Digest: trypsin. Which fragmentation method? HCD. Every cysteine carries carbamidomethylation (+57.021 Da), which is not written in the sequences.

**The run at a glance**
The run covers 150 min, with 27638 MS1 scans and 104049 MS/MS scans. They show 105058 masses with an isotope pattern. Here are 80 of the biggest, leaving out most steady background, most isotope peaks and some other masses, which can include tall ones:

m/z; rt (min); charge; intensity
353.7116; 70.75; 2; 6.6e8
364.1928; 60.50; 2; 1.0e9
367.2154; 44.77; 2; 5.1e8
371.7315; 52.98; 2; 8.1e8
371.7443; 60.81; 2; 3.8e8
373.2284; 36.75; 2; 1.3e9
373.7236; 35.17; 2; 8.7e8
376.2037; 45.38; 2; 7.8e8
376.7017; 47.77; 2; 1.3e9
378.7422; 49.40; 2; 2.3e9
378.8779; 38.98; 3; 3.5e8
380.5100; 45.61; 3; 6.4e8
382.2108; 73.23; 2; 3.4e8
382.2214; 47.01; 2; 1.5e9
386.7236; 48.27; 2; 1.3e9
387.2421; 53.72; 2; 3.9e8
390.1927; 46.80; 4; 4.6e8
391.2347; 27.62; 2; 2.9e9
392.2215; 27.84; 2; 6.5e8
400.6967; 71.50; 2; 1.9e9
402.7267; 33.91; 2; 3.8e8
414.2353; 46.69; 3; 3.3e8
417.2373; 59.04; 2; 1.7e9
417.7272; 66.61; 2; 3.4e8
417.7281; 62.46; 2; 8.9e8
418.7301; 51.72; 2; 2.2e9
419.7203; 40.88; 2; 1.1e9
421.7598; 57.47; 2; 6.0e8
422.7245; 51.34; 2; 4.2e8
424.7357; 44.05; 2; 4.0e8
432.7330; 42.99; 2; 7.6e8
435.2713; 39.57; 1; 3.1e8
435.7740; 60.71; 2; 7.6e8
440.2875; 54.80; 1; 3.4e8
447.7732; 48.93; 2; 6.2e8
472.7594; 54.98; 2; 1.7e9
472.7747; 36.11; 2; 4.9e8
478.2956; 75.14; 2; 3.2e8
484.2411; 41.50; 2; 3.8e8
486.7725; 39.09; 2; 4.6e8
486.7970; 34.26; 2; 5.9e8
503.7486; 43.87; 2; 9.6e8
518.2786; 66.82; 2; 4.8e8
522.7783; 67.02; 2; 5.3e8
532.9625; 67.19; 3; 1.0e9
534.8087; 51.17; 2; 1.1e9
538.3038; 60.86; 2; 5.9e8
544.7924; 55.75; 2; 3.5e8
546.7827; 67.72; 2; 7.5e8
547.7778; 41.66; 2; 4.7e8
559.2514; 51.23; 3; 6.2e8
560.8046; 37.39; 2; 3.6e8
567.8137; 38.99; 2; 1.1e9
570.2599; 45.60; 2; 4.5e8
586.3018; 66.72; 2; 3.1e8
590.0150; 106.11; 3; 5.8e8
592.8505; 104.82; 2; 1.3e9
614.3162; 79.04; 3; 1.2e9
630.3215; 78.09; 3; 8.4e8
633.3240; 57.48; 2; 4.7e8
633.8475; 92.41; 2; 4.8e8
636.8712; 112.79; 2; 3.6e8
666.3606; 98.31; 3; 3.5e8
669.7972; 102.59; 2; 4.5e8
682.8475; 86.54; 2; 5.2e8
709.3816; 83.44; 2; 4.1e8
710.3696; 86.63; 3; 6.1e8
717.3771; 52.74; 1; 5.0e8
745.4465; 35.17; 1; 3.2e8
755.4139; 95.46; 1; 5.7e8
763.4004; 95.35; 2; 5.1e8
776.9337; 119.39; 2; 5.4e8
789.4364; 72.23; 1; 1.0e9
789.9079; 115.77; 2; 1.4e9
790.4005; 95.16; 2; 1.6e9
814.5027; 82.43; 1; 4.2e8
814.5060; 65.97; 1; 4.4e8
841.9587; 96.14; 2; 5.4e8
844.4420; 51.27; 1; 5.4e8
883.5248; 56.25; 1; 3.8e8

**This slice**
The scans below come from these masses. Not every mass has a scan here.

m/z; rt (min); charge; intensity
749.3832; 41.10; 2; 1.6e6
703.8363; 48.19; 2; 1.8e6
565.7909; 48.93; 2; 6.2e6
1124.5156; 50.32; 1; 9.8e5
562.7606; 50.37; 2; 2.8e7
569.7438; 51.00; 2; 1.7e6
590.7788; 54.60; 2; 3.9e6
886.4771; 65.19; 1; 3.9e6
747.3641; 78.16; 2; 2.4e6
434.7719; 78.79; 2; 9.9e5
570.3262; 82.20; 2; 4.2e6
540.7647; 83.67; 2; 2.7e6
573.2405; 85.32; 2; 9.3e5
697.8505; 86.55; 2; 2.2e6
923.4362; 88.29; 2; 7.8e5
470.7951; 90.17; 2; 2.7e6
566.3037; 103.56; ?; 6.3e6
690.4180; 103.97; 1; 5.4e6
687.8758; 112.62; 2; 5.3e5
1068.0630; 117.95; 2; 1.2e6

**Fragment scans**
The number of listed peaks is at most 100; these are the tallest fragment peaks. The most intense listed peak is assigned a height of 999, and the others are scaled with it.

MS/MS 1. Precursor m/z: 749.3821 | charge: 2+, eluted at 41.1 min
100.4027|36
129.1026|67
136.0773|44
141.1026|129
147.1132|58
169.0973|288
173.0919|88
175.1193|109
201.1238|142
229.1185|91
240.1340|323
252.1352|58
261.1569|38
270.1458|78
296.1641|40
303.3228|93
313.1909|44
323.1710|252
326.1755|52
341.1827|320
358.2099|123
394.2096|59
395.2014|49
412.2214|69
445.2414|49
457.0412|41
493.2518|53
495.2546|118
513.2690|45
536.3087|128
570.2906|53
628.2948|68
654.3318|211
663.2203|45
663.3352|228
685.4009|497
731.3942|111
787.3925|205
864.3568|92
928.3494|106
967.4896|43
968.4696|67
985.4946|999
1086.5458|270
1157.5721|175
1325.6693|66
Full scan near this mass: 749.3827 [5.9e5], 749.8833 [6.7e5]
Interpretation: ATPAATPTPSSASPNK, 99%
Assignments: 147.1132 is y1+ | 261.1569 is y2+ | 358.2099 is y3+ | 445.2414 is y4+ | 787.3925 is y8+ | 985.4946 is y10+ | 493.2518 is y10++ | 1086.5458 is y11+ | 1157.5721 is y12+ | 1325.6693 is y14+ | 663.3352 is y14++ | 173.0919 is b2+ | 270.1458 is b3+ | 341.1827 is b4+ | 412.2214 is b5+ | 513.2690 is b6+ | 129.1026 is y1-H2O+ | 967.4896 is y10-H2O+ | 968.4696 is y10-NH3+ | 570.2906 is y12-H2O++ | 654.3318 is y14-H2O++ | 252.1352 is b3-H2O+ | 323.1710 is b4-H2O+ | 394.2096 is b5-H2O+ | 495.2546 is b6-H2O+ | 141.1026 is int(PA-CO) | 169.0973 is int(PA) | 240.1340 is int(PAA)

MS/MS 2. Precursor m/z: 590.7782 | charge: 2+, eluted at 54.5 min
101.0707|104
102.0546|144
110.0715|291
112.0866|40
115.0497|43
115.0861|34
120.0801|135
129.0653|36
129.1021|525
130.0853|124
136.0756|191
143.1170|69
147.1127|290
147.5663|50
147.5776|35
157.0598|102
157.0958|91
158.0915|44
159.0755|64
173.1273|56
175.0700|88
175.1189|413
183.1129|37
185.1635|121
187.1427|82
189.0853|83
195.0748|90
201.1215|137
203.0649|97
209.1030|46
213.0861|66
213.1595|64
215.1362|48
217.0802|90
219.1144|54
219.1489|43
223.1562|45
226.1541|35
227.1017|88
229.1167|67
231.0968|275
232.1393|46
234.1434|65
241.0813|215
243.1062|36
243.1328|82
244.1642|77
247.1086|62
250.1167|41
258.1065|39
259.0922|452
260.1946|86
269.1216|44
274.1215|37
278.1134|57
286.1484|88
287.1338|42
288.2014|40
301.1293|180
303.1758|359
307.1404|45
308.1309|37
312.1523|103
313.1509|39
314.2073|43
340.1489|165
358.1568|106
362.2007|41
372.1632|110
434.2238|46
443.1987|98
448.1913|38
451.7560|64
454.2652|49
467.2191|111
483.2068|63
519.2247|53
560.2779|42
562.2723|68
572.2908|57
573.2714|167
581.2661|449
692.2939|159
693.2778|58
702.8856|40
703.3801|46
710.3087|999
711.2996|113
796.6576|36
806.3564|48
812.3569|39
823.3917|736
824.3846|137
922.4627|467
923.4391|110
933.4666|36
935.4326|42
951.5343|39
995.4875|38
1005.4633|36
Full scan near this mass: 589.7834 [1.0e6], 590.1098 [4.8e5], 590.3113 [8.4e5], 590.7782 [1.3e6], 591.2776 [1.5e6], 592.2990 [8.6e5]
Interpretation: EEVIENYER, 99%
Assignments: 175.1189 is y1+ | 467.2191 is y3+ | 581.2661 is y4+ | 710.3087 is y5+ | 823.3917 is y6+ | 922.4627 is y7+ | 259.0922 is b2+ | 358.1568 is b3+ | 158.0915 is y1-NH3+ | 286.1484 is y2-H2O+ | 287.1338 is y2-NH3+ | 692.2939 is y5-H2O+ | 693.2778 is y5-NH3+ | 806.3564 is y6-NH3+ | 241.0813 is b2-H2O+ | 340.1489 is b3-H2O+ | 102.0546 is a1+ | 231.0968 is a2+ | 185.1635 is int(VI-CO) | 201.1215 is int(EV-CO) | 213.1595 is int(VI) | 215.1362 is int(IE-CO) | 229.1167 is int(EV) | 243.1328 is int(IE) | 250.1167 is int(NY-CO) | 278.1134 is int(NY) | 112.0866 is immonium R-NH3 | 136.0756 is immonium Y

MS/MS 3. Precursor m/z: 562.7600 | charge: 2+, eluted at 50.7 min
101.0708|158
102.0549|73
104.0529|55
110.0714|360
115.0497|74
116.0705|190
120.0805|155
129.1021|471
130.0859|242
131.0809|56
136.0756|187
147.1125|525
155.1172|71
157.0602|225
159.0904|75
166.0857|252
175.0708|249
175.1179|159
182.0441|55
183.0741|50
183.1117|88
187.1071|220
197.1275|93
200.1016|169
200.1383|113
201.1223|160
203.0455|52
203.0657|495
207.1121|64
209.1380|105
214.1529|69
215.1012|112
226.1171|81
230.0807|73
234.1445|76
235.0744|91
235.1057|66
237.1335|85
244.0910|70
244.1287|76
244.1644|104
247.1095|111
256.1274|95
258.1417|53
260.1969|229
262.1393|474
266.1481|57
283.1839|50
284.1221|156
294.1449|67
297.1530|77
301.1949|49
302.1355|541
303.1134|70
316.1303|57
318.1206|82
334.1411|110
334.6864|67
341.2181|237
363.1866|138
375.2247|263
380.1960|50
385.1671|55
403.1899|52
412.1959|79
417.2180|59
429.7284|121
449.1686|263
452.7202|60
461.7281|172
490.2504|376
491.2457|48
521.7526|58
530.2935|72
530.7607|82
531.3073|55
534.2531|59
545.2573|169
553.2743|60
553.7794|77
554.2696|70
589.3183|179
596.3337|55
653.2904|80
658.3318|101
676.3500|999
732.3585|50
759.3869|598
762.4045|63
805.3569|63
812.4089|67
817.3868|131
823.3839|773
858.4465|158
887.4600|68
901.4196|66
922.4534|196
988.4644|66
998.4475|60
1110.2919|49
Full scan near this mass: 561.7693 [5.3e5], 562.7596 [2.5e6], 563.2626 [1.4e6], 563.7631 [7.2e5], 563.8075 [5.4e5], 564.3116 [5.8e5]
Interpretation: SDVM(ox)SVDIDK, 99%
Assignments: 147.1125 is y1+ | 262.1393 is y2+ | 375.2247 is y3+ | 490.2504 is y4+ | 589.3183 is y5+ | 676.3500 is y6+ | 823.3839 is y7+ | 412.1959 is y7++ | 922.4534 is y8+ | 461.7281 is y8++ | 203.0657 is b2+ | 302.1355 is b3+ | 449.1686 is b4+ | 129.1021 is y1-H2O+ | 130.0859 is y1-NH3+ | 244.1287 is y2-H2O+ | 759.3869 is y7-CH4SO+ | 380.1960 is y7-CH4SO++ | 403.1899 is y7-H2O++ | 429.7284 is y8-CH4SO++ | 452.7202 is y8-H2O++ | 284.1221 is b3-H2O+ | 175.0708 is a2+ | 530.7607 is precursor-CH4SO++ | 187.1071 is int(SV) | 215.1012 is int(DV) | 235.0744 is int(M(ox)S) | 247.1095 is int(VM(ox)) | 316.1303 is int(VM(ox)S-H2O) | 334.1411 is int(VM(ox)S) | 104.0529 is immonium M

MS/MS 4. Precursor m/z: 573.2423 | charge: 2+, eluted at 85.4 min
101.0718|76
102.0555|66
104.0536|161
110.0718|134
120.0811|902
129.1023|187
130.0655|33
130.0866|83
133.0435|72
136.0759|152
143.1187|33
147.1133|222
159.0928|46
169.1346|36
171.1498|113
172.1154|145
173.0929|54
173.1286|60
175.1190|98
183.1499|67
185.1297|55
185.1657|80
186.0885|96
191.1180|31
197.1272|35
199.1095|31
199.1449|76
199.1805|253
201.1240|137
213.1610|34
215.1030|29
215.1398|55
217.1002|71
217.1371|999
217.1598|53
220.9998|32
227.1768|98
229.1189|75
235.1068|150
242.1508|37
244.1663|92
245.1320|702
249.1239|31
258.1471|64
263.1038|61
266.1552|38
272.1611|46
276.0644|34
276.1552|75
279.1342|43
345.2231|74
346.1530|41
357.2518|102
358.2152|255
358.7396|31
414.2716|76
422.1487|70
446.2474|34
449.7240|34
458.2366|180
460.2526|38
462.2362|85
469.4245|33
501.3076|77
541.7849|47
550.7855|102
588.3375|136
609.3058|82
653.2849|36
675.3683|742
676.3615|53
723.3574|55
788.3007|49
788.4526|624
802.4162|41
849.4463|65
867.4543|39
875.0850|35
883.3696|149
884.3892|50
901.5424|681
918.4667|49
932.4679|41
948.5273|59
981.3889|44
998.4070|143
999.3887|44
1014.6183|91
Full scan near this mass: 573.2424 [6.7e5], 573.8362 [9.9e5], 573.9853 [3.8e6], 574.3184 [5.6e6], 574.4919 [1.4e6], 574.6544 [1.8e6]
Interpretation: FDCNFWEK, 99%
Assignments: 147.1133 is y1+ | 276.1552 is y2+ | 462.2362 is y3+ | 609.3058 is y4+ | 998.4070 is y7+ | 263.1038 is b2+ | 129.1023 is y1-H2O+ | 130.0866 is y1-NH3+ | 258.1471 is y2-H2O+ | 981.3889 is y7-NH3+ | 235.1068 is a2+ | 102.0555 is immonium E | 120.0811 is immonium F | 133.0435 is immonium C(cam) | 159.0928 is immonium W

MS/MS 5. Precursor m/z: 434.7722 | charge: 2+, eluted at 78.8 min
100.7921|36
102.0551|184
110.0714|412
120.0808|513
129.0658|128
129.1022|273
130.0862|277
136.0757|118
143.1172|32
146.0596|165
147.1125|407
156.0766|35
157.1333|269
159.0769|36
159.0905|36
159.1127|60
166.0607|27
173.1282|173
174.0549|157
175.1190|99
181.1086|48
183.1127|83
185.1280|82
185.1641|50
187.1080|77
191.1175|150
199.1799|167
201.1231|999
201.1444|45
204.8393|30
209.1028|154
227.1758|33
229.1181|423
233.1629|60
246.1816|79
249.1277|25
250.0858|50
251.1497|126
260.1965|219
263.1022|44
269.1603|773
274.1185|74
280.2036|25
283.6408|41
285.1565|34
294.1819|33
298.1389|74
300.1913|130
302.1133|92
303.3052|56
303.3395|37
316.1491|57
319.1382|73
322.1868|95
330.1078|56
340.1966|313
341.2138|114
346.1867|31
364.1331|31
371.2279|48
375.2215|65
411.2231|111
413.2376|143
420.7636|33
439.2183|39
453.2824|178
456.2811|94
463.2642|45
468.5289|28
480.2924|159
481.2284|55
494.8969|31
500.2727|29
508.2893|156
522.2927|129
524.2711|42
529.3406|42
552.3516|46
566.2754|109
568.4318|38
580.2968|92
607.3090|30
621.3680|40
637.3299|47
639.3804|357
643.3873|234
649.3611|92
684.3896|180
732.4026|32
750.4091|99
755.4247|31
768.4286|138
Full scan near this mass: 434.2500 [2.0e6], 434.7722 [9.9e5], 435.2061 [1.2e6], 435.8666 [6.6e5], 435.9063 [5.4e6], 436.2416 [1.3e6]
Interpretation: no peptide assigned

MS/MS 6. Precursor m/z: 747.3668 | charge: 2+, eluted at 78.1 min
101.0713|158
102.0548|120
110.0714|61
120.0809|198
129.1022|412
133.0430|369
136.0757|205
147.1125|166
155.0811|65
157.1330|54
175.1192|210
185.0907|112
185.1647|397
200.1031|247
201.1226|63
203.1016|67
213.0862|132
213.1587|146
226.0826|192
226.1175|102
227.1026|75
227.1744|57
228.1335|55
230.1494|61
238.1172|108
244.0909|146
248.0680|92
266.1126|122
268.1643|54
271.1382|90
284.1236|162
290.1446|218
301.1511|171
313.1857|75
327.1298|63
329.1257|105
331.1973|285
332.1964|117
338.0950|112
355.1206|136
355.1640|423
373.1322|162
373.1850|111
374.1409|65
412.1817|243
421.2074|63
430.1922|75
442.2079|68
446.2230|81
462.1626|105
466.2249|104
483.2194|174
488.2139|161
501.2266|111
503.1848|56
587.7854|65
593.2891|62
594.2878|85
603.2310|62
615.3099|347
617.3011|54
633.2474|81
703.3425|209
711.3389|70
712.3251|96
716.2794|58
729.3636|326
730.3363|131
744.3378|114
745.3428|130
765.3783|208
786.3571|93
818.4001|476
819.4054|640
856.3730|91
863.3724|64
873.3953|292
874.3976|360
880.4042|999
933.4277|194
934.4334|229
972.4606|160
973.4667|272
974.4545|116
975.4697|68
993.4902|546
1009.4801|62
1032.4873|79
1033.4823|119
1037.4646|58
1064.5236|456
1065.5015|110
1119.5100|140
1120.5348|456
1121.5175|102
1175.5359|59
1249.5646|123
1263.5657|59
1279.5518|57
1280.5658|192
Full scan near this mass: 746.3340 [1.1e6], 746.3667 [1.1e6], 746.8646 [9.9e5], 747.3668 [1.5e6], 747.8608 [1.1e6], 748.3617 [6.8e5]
Interpretation: VLCSVDPQFDPSK as its M+2 isotope, 99%
Assignments: 147.1125 is y1+ | 331.1973 is y3+ | 446.2230 is y4+ | 593.2891 is y5+ | 818.4001 is y7+ | 933.4277 is y8+ | 1032.4873 is y9+ | 1119.5100 is y10+ | 1279.5518 is y11+ | 213.1587 is b2+ | 373.1850 is b3+ | 129.1022 is y1-H2O+ | 313.1857 is y3-H2O+ | 703.3425 is y6-H2O+ | 442.2079 is b4-H2O+ | 185.1647 is a2+ | 101.0713 is immonium Q | 120.0809 is immonium F | 133.0430 is immonium C(cam) | 594.2878 is y5+ M+1 | 819.4054 is y7+ M+1 | 934.4334 is y8+ M+1 | 1033.4823 is y9+ M+1 | 1280.5658 is y11+ M+1

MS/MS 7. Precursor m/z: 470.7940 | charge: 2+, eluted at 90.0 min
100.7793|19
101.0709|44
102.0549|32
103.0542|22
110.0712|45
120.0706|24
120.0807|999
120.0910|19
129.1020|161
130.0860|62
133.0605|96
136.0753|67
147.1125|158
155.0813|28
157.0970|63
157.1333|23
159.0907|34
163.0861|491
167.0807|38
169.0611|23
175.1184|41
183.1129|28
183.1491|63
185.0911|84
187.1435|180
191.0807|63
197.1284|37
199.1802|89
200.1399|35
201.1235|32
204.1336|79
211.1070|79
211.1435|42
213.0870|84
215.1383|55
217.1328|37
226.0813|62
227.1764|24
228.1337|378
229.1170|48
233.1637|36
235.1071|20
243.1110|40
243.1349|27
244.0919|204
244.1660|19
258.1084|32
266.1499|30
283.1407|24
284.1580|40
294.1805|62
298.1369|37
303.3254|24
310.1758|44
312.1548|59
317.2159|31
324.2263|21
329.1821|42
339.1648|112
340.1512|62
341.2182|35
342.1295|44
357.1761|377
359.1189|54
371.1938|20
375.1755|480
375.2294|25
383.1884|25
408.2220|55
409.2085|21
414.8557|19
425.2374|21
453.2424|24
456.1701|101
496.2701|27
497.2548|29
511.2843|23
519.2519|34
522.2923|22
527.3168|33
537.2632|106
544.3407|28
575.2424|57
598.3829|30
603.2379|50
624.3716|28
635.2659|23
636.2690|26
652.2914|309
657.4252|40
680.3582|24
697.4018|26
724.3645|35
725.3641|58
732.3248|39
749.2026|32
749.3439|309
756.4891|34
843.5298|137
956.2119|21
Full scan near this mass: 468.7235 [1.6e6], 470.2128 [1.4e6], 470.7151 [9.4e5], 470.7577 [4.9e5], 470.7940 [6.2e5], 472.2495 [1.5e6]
Interpretation: PSVLNLIGK, 90%
Assignments: 147.1125 is y1+ | 204.1336 is y2+ | 317.2159 is y3+ | 544.3407 is y5+ | 657.4252 is y6+ | 756.4891 is y7+ | 843.5298 is y8+ | 185.0911 is b2+ | 284.1580 is b3+ | 511.2843 is b5+ | 624.3716 is b6+ | 129.1020 is y1-H2O+ | 130.0860 is y1-NH3+ | 527.3168 is y5-NH3+ | 167.0807 is b2-H2O+ | 266.1499 is b3-H2O+ | 157.0970 is a2+

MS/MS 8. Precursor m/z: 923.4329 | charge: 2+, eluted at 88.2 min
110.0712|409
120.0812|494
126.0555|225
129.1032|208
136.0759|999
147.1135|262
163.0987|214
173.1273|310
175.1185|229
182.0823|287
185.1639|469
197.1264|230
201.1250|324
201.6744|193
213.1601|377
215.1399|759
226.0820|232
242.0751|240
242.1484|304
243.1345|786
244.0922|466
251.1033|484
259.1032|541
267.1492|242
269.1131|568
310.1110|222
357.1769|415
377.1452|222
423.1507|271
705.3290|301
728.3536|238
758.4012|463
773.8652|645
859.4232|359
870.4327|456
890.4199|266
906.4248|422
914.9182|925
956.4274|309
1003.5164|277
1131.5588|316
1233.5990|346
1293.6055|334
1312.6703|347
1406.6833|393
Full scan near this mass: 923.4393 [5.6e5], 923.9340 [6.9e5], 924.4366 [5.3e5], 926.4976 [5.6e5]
Interpretation: LENENENIHSLIGNSY, 99%
Assignments: 182.0823 is y1+ | 269.1131 is y2+ | 890.4199 is y8+ | 1003.5164 is y9+ | 243.1345 is b2+ | 357.1769 is b3+ | 956.4274 is b8+ | 1293.6055 is b11+ | 1406.6833 is b12+ | 251.1033 is y2-H2O+ | 423.1507 is y4-NH3+ | 215.1399 is a2+ | 914.9182 is precursor-NH3++ | 173.1273 is int(SL-CO) | 201.1250 is int(SL) | 226.0820 is int(EN-H2O) | 244.0922 is int(EN) | 259.1032 is int(GNS) | 110.0712 is immonium H | 136.0759 is immonium Y

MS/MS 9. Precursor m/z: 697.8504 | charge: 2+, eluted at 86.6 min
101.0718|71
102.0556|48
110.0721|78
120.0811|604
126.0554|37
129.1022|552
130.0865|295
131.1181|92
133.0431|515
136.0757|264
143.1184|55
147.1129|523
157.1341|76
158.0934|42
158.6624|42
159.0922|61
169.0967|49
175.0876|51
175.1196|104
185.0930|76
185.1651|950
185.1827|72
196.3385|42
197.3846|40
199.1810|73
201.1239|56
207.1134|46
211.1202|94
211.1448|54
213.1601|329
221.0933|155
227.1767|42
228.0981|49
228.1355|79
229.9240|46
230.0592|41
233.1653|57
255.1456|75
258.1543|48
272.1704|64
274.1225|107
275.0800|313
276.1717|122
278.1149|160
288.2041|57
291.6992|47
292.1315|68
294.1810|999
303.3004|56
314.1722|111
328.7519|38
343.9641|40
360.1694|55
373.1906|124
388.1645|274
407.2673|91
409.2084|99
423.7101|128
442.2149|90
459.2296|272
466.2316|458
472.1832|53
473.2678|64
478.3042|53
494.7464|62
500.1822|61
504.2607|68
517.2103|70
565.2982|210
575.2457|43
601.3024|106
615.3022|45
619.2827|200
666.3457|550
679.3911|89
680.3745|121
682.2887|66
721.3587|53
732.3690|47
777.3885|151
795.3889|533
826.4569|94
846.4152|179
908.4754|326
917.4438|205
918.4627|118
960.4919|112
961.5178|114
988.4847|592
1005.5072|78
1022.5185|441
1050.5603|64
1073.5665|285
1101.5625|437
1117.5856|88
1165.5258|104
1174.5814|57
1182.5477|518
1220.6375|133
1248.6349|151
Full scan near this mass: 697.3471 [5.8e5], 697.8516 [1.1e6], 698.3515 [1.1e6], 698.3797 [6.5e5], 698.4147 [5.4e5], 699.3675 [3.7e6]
Interpretation: VLCNLETVGDFK, 99%
Assignments: 147.1129 is y1+ | 294.1810 is y2+ | 409.2084 is y3+ | 466.2316 is y4+ | 565.2982 is y5+ | 666.3457 is y6+ | 795.3889 is y7+ | 908.4754 is y8+ | 1022.5185 is y9+ | 1182.5477 is y10+ | 213.1601 is b2+ | 373.1906 is b3+ | 129.1022 is y1-H2O+ | 130.0865 is y1-NH3+ | 276.1717 is y2-H2O+ | 1165.5258 is y10-NH3+ | 185.1651 is a2+ | 201.1239 is int(TV) | 228.1355 is int(NL) | 274.1225 is int(LC) | 275.0800 is int(CN) | 388.1645 is int(LCN) | 517.2103 is int(CNLE) | 102.0556 is immonium E | 120.0811 is immonium F | 133.0431 is immonium C(cam)

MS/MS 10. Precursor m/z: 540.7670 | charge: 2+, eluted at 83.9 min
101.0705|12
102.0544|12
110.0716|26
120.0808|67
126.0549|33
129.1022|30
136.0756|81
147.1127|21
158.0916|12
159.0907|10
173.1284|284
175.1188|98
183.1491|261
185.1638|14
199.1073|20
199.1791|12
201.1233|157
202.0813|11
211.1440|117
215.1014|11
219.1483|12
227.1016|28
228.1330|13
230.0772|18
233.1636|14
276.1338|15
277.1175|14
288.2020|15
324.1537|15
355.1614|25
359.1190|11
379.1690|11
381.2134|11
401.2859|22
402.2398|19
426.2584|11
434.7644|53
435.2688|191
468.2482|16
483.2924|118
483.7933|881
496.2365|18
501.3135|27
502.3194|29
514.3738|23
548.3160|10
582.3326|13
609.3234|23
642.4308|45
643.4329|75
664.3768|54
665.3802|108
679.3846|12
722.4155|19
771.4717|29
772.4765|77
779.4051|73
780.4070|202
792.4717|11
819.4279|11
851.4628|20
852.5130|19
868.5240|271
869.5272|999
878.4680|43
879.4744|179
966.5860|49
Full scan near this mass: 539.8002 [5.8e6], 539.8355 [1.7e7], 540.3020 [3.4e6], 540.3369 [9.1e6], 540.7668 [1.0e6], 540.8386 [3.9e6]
Interpretation: NDELLDSFK, 90%
Assignments: 147.1127 is y1+ | 381.2134 is y3+ | 496.2365 is y4+ | 609.3234 is y5+ | 722.4155 is y6+ | 230.0772 is b2+ | 359.1190 is b3+ | 129.1022 is y1-H2O+ | 202.0813 is a2+ | 102.0544 is immonium E | 120.0808 is immonium F
Further peaks fit a co-eluting peptide: LPPEQILLR [z=2] - 175.1188 is y1+ | 211.1440 is b2+ | 288.2020 is y2+ | 401.2859 is y3+ | 514.3738 is y4+ | 642.4308 is y5+ | 771.4717 is y6+ | 868.5240 is y7+

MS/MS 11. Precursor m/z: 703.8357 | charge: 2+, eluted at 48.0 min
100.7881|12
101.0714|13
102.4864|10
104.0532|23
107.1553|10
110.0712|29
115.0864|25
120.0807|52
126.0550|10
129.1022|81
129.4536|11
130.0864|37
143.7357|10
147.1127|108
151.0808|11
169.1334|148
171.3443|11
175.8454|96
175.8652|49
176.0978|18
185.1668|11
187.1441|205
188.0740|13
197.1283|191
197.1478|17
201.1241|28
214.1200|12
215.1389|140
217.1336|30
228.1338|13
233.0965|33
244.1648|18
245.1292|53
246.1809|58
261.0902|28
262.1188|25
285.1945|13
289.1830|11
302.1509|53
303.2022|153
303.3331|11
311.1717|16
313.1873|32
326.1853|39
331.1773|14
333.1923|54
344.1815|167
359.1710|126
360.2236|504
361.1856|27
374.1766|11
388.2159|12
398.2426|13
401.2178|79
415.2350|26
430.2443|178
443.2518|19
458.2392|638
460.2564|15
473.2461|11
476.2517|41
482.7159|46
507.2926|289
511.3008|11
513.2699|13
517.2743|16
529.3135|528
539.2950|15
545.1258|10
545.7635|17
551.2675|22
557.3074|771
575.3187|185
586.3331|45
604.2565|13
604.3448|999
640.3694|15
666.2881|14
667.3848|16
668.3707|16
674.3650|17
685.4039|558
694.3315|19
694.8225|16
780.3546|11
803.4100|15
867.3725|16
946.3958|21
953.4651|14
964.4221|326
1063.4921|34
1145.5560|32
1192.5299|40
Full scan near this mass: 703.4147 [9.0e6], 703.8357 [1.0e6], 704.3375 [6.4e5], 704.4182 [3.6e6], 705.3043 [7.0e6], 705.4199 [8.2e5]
Interpretation: TIEVPSNDSSTEK, 99%
Assignments: 147.1127 is y1+ | 551.2675 is y5+ | 666.2881 is y6+ | 867.3725 is y8+ | 964.4221 is y9+ | 482.7159 is y9++ | 1063.4921 is y10+ | 1192.5299 is y11+ | 215.1389 is b2+ | 344.1815 is b3+ | 443.2518 is b4+ | 129.1022 is y1-H2O+ | 130.0864 is y1-NH3+ | 197.1283 is b2-H2O+ | 187.1441 is a2+

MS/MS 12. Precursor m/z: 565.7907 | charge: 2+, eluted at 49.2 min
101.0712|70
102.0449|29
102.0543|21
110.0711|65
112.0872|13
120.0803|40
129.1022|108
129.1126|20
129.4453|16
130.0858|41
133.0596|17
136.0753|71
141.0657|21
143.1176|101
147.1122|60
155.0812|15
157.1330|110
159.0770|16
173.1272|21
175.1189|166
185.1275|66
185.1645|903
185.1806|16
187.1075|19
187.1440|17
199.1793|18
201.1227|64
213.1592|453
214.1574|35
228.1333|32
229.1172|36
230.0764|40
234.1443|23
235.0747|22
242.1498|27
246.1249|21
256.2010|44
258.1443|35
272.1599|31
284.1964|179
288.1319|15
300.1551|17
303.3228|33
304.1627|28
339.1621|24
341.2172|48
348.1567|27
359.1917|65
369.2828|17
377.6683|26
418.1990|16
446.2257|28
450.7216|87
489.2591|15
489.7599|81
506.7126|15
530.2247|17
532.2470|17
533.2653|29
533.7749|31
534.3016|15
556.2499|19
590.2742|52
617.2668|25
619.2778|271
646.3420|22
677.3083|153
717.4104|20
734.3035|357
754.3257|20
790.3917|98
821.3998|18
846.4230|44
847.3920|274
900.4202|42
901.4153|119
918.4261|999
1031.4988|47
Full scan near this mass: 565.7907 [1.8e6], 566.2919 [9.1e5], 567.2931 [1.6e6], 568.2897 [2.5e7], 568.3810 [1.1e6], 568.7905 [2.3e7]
Interpretation: VIALDSNNER, 99%
Assignments: 175.1189 is y1+ | 304.1627 is y2+ | 418.1990 is y3+ | 532.2470 is y4+ | 619.2778 is y5+ | 734.3035 is y6+ | 847.3920 is y7+ | 918.4261 is y8+ | 213.1592 is b2+ | 284.1964 is b3+ | 900.4202 is y8-H2O+ | 185.1645 is a2+ | 256.2010 is a3+ | 157.1330 is int(IA-CO) | 185.1275 is int(IA) | 201.1227 is int(LD-CO) | 229.1172 is int(LD) | 300.1551 is int(ALD) | 102.0543 is immonium E | 112.0872 is immonium R-NH3 | 129.1126 is immonium R

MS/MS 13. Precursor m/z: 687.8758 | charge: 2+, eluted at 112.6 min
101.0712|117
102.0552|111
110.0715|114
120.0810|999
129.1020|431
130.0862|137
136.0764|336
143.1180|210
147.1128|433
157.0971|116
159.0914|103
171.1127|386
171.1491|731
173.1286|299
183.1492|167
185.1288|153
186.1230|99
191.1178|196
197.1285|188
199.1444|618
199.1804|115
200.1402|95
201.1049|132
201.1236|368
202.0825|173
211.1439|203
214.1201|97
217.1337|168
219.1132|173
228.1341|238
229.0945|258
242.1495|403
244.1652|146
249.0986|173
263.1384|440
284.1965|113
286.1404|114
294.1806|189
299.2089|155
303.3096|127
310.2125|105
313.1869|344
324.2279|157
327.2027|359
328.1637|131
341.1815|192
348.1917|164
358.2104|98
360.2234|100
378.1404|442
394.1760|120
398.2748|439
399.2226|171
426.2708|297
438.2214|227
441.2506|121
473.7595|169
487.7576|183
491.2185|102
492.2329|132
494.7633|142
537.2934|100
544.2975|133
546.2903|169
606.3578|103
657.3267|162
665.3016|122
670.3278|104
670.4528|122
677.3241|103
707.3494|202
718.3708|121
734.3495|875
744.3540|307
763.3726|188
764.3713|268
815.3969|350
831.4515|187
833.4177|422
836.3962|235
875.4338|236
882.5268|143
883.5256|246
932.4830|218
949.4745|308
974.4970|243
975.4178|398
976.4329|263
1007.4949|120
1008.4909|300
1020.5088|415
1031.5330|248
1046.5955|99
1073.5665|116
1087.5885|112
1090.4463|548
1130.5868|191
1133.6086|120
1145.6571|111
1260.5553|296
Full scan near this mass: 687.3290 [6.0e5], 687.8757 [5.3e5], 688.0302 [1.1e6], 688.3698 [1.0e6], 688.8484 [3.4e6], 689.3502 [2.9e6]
Interpretation: AGLLALEYWNPK, 99%
Assignments: 147.1128 is y1+ | 244.1652 is y2+ | 358.2104 is y3+ | 544.2975 is y4+ | 707.3494 is y5+ | 836.3962 is y6+ | 949.4745 is y7+ | 1020.5088 is y8+ | 1133.6086 is y9+ | 242.1495 is b3+ | 426.2708 is b5+ | 831.4515 is b8+ | 129.1020 is y1-H2O+ | 130.0862 is y1-NH3+ | 341.1815 is y3-NH3+ | 101.0712 is a2+ | 398.2748 is a5+ | 102.0552 is immonium E | 136.0764 is immonium Y | 159.0914 is immonium W

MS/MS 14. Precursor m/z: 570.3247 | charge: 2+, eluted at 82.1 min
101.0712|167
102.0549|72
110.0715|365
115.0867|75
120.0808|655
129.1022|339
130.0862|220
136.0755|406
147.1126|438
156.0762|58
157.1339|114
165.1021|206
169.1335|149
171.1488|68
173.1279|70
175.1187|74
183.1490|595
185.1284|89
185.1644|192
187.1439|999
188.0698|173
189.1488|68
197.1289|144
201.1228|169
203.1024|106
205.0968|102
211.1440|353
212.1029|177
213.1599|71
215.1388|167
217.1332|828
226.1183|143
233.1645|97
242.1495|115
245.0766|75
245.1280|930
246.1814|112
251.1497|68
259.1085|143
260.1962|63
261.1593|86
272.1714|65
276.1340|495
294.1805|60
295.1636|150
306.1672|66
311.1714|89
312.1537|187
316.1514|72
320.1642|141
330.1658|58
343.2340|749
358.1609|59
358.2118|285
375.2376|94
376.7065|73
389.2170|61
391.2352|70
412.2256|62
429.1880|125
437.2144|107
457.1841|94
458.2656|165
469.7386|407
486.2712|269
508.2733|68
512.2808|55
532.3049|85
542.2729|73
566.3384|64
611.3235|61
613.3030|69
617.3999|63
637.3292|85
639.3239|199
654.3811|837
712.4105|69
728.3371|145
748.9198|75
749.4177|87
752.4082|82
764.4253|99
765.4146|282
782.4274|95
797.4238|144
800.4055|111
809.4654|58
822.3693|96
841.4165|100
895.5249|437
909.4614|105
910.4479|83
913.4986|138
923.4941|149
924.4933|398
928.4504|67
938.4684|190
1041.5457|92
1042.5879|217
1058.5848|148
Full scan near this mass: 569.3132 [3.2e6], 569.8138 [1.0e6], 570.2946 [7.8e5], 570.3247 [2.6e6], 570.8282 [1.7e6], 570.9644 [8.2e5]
Interpretation: PFLQPVDPVK, 99%
Assignments: 147.1126 is y1+ | 246.1814 is y2+ | 343.2340 is y3+ | 458.2656 is y4+ | 654.3811 is y6+ | 895.5249 is y8+ | 1042.5879 is y9+ | 245.1280 is b2+ | 358.2118 is b3+ | 486.2712 is b4+ | 797.4238 is b7+ | 129.1022 is y1-H2O+ | 130.0862 is y1-NH3+ | 764.4253 is y7-H2O+ | 765.4146 is y7-NH3+ | 217.1332 is a2+ | 312.1537 is int(PVD) | 389.2170 is int(FLQ) | 508.2733 is int(PVDPV) | 101.0712 is immonium Q | 120.0808 is immonium F

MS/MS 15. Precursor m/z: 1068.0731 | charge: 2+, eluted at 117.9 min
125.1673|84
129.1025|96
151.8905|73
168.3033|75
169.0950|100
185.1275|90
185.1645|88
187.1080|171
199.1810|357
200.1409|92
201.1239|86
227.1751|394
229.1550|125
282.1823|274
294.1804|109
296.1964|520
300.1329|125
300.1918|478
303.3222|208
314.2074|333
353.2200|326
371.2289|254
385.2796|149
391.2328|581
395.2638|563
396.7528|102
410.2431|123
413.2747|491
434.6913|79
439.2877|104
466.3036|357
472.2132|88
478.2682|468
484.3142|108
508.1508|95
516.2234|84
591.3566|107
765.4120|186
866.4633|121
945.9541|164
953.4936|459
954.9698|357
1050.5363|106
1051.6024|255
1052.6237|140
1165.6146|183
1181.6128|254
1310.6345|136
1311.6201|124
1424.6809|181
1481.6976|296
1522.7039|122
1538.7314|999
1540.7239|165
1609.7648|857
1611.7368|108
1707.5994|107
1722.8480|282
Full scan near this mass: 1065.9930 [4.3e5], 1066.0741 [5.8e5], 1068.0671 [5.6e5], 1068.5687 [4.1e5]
Interpretation: IISVLAGGNELDSTSSLSPFK, 90%
Assignments: 294.1804 is y2+ | 391.2328 is y3+ | 478.2682 is y4+ | 591.3566 is y5+ | 765.4120 is y7+ | 866.4633 is y8+ | 953.4936 is y9+ | 1181.6128 is y11+ | 1310.6345 is y12+ | 1424.6809 is y13+ | 1481.6976 is y14+ | 1538.7314 is y15+ | 1609.7648 is y16+ | 1722.8480 is y17+ | 954.9698 is y19++ | 227.1751 is b2+ | 314.2074 is b3+ | 413.2747 is b4+ | 129.1025 is y1-H2O+ | 296.1964 is b3-H2O+ | 395.2638 is b4-H2O+ | 1165.6146 is b12-NH3+ | 199.1810 is a2+ | 385.2796 is a4+ | 169.0950 is int(SV-H2O) | 185.1275 is int(LA) | 187.1080 is int(SV) | 201.1239 is int(IS) | 282.1823 is int(ISV-H2O) | 300.1918 is int(ISV) | 371.2289 is int(SVLA)

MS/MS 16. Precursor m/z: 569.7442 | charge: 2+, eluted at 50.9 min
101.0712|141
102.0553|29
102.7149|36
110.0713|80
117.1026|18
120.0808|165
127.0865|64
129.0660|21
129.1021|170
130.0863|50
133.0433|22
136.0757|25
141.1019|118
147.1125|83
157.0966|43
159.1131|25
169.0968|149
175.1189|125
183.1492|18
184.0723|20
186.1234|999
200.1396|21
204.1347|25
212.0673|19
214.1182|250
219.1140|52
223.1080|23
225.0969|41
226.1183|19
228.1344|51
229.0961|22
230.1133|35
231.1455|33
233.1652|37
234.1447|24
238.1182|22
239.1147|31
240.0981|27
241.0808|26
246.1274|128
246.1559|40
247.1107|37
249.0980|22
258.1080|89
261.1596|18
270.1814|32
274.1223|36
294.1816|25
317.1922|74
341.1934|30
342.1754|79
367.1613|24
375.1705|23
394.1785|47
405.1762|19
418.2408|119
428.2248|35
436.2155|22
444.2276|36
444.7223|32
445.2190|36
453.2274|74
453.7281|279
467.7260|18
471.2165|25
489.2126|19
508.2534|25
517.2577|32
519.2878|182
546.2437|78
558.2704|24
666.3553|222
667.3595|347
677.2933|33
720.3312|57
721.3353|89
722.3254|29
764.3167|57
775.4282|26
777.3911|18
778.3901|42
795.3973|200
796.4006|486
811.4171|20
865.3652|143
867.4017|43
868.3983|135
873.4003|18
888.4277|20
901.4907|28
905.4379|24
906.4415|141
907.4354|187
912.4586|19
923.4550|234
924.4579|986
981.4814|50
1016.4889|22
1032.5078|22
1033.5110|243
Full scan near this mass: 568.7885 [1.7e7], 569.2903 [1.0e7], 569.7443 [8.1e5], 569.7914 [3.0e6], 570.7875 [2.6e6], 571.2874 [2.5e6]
Interpretation: CLTSMGPCGR, 55%
Assignments: 175.1189 is y1+ | 546.2437 is y5+ | 764.3167 is y7+ | 865.3652 is y8+ | 274.1223 is b2+ | 375.1705 is b3+ | 471.2165 is y4-H2O+ | 133.0433 is a1+ | 246.1274 is a2+

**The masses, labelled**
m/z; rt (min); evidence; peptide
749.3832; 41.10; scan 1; ATPAATPTPSSASPNK
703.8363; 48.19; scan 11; TIEVPSNDSSTEK
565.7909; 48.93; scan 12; VIALDSNNER
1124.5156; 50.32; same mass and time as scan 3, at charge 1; SDVM(ox)SVDIDK
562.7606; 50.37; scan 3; SDVM(ox)SVDIDK
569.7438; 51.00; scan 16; CLTSMGPCGR (uncertain)
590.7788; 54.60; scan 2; EEVIENYER
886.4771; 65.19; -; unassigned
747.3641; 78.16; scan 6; VLCSVDPQFDPSK as its M+2 isotope
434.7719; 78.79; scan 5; unassigned
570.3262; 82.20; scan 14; PFLQPVDPVK
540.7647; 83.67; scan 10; NDELLDSFK
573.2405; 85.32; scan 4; FDCNFWEK
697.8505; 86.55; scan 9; VLCNLETVGDFK
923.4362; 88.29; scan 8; LENENENIHSLIGNSY
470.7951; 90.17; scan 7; PSVLNLIGK
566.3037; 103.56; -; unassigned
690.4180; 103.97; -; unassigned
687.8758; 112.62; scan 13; AGLLALEYWNPK
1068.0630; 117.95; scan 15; IISVLAGGNELDSTSSLSPFK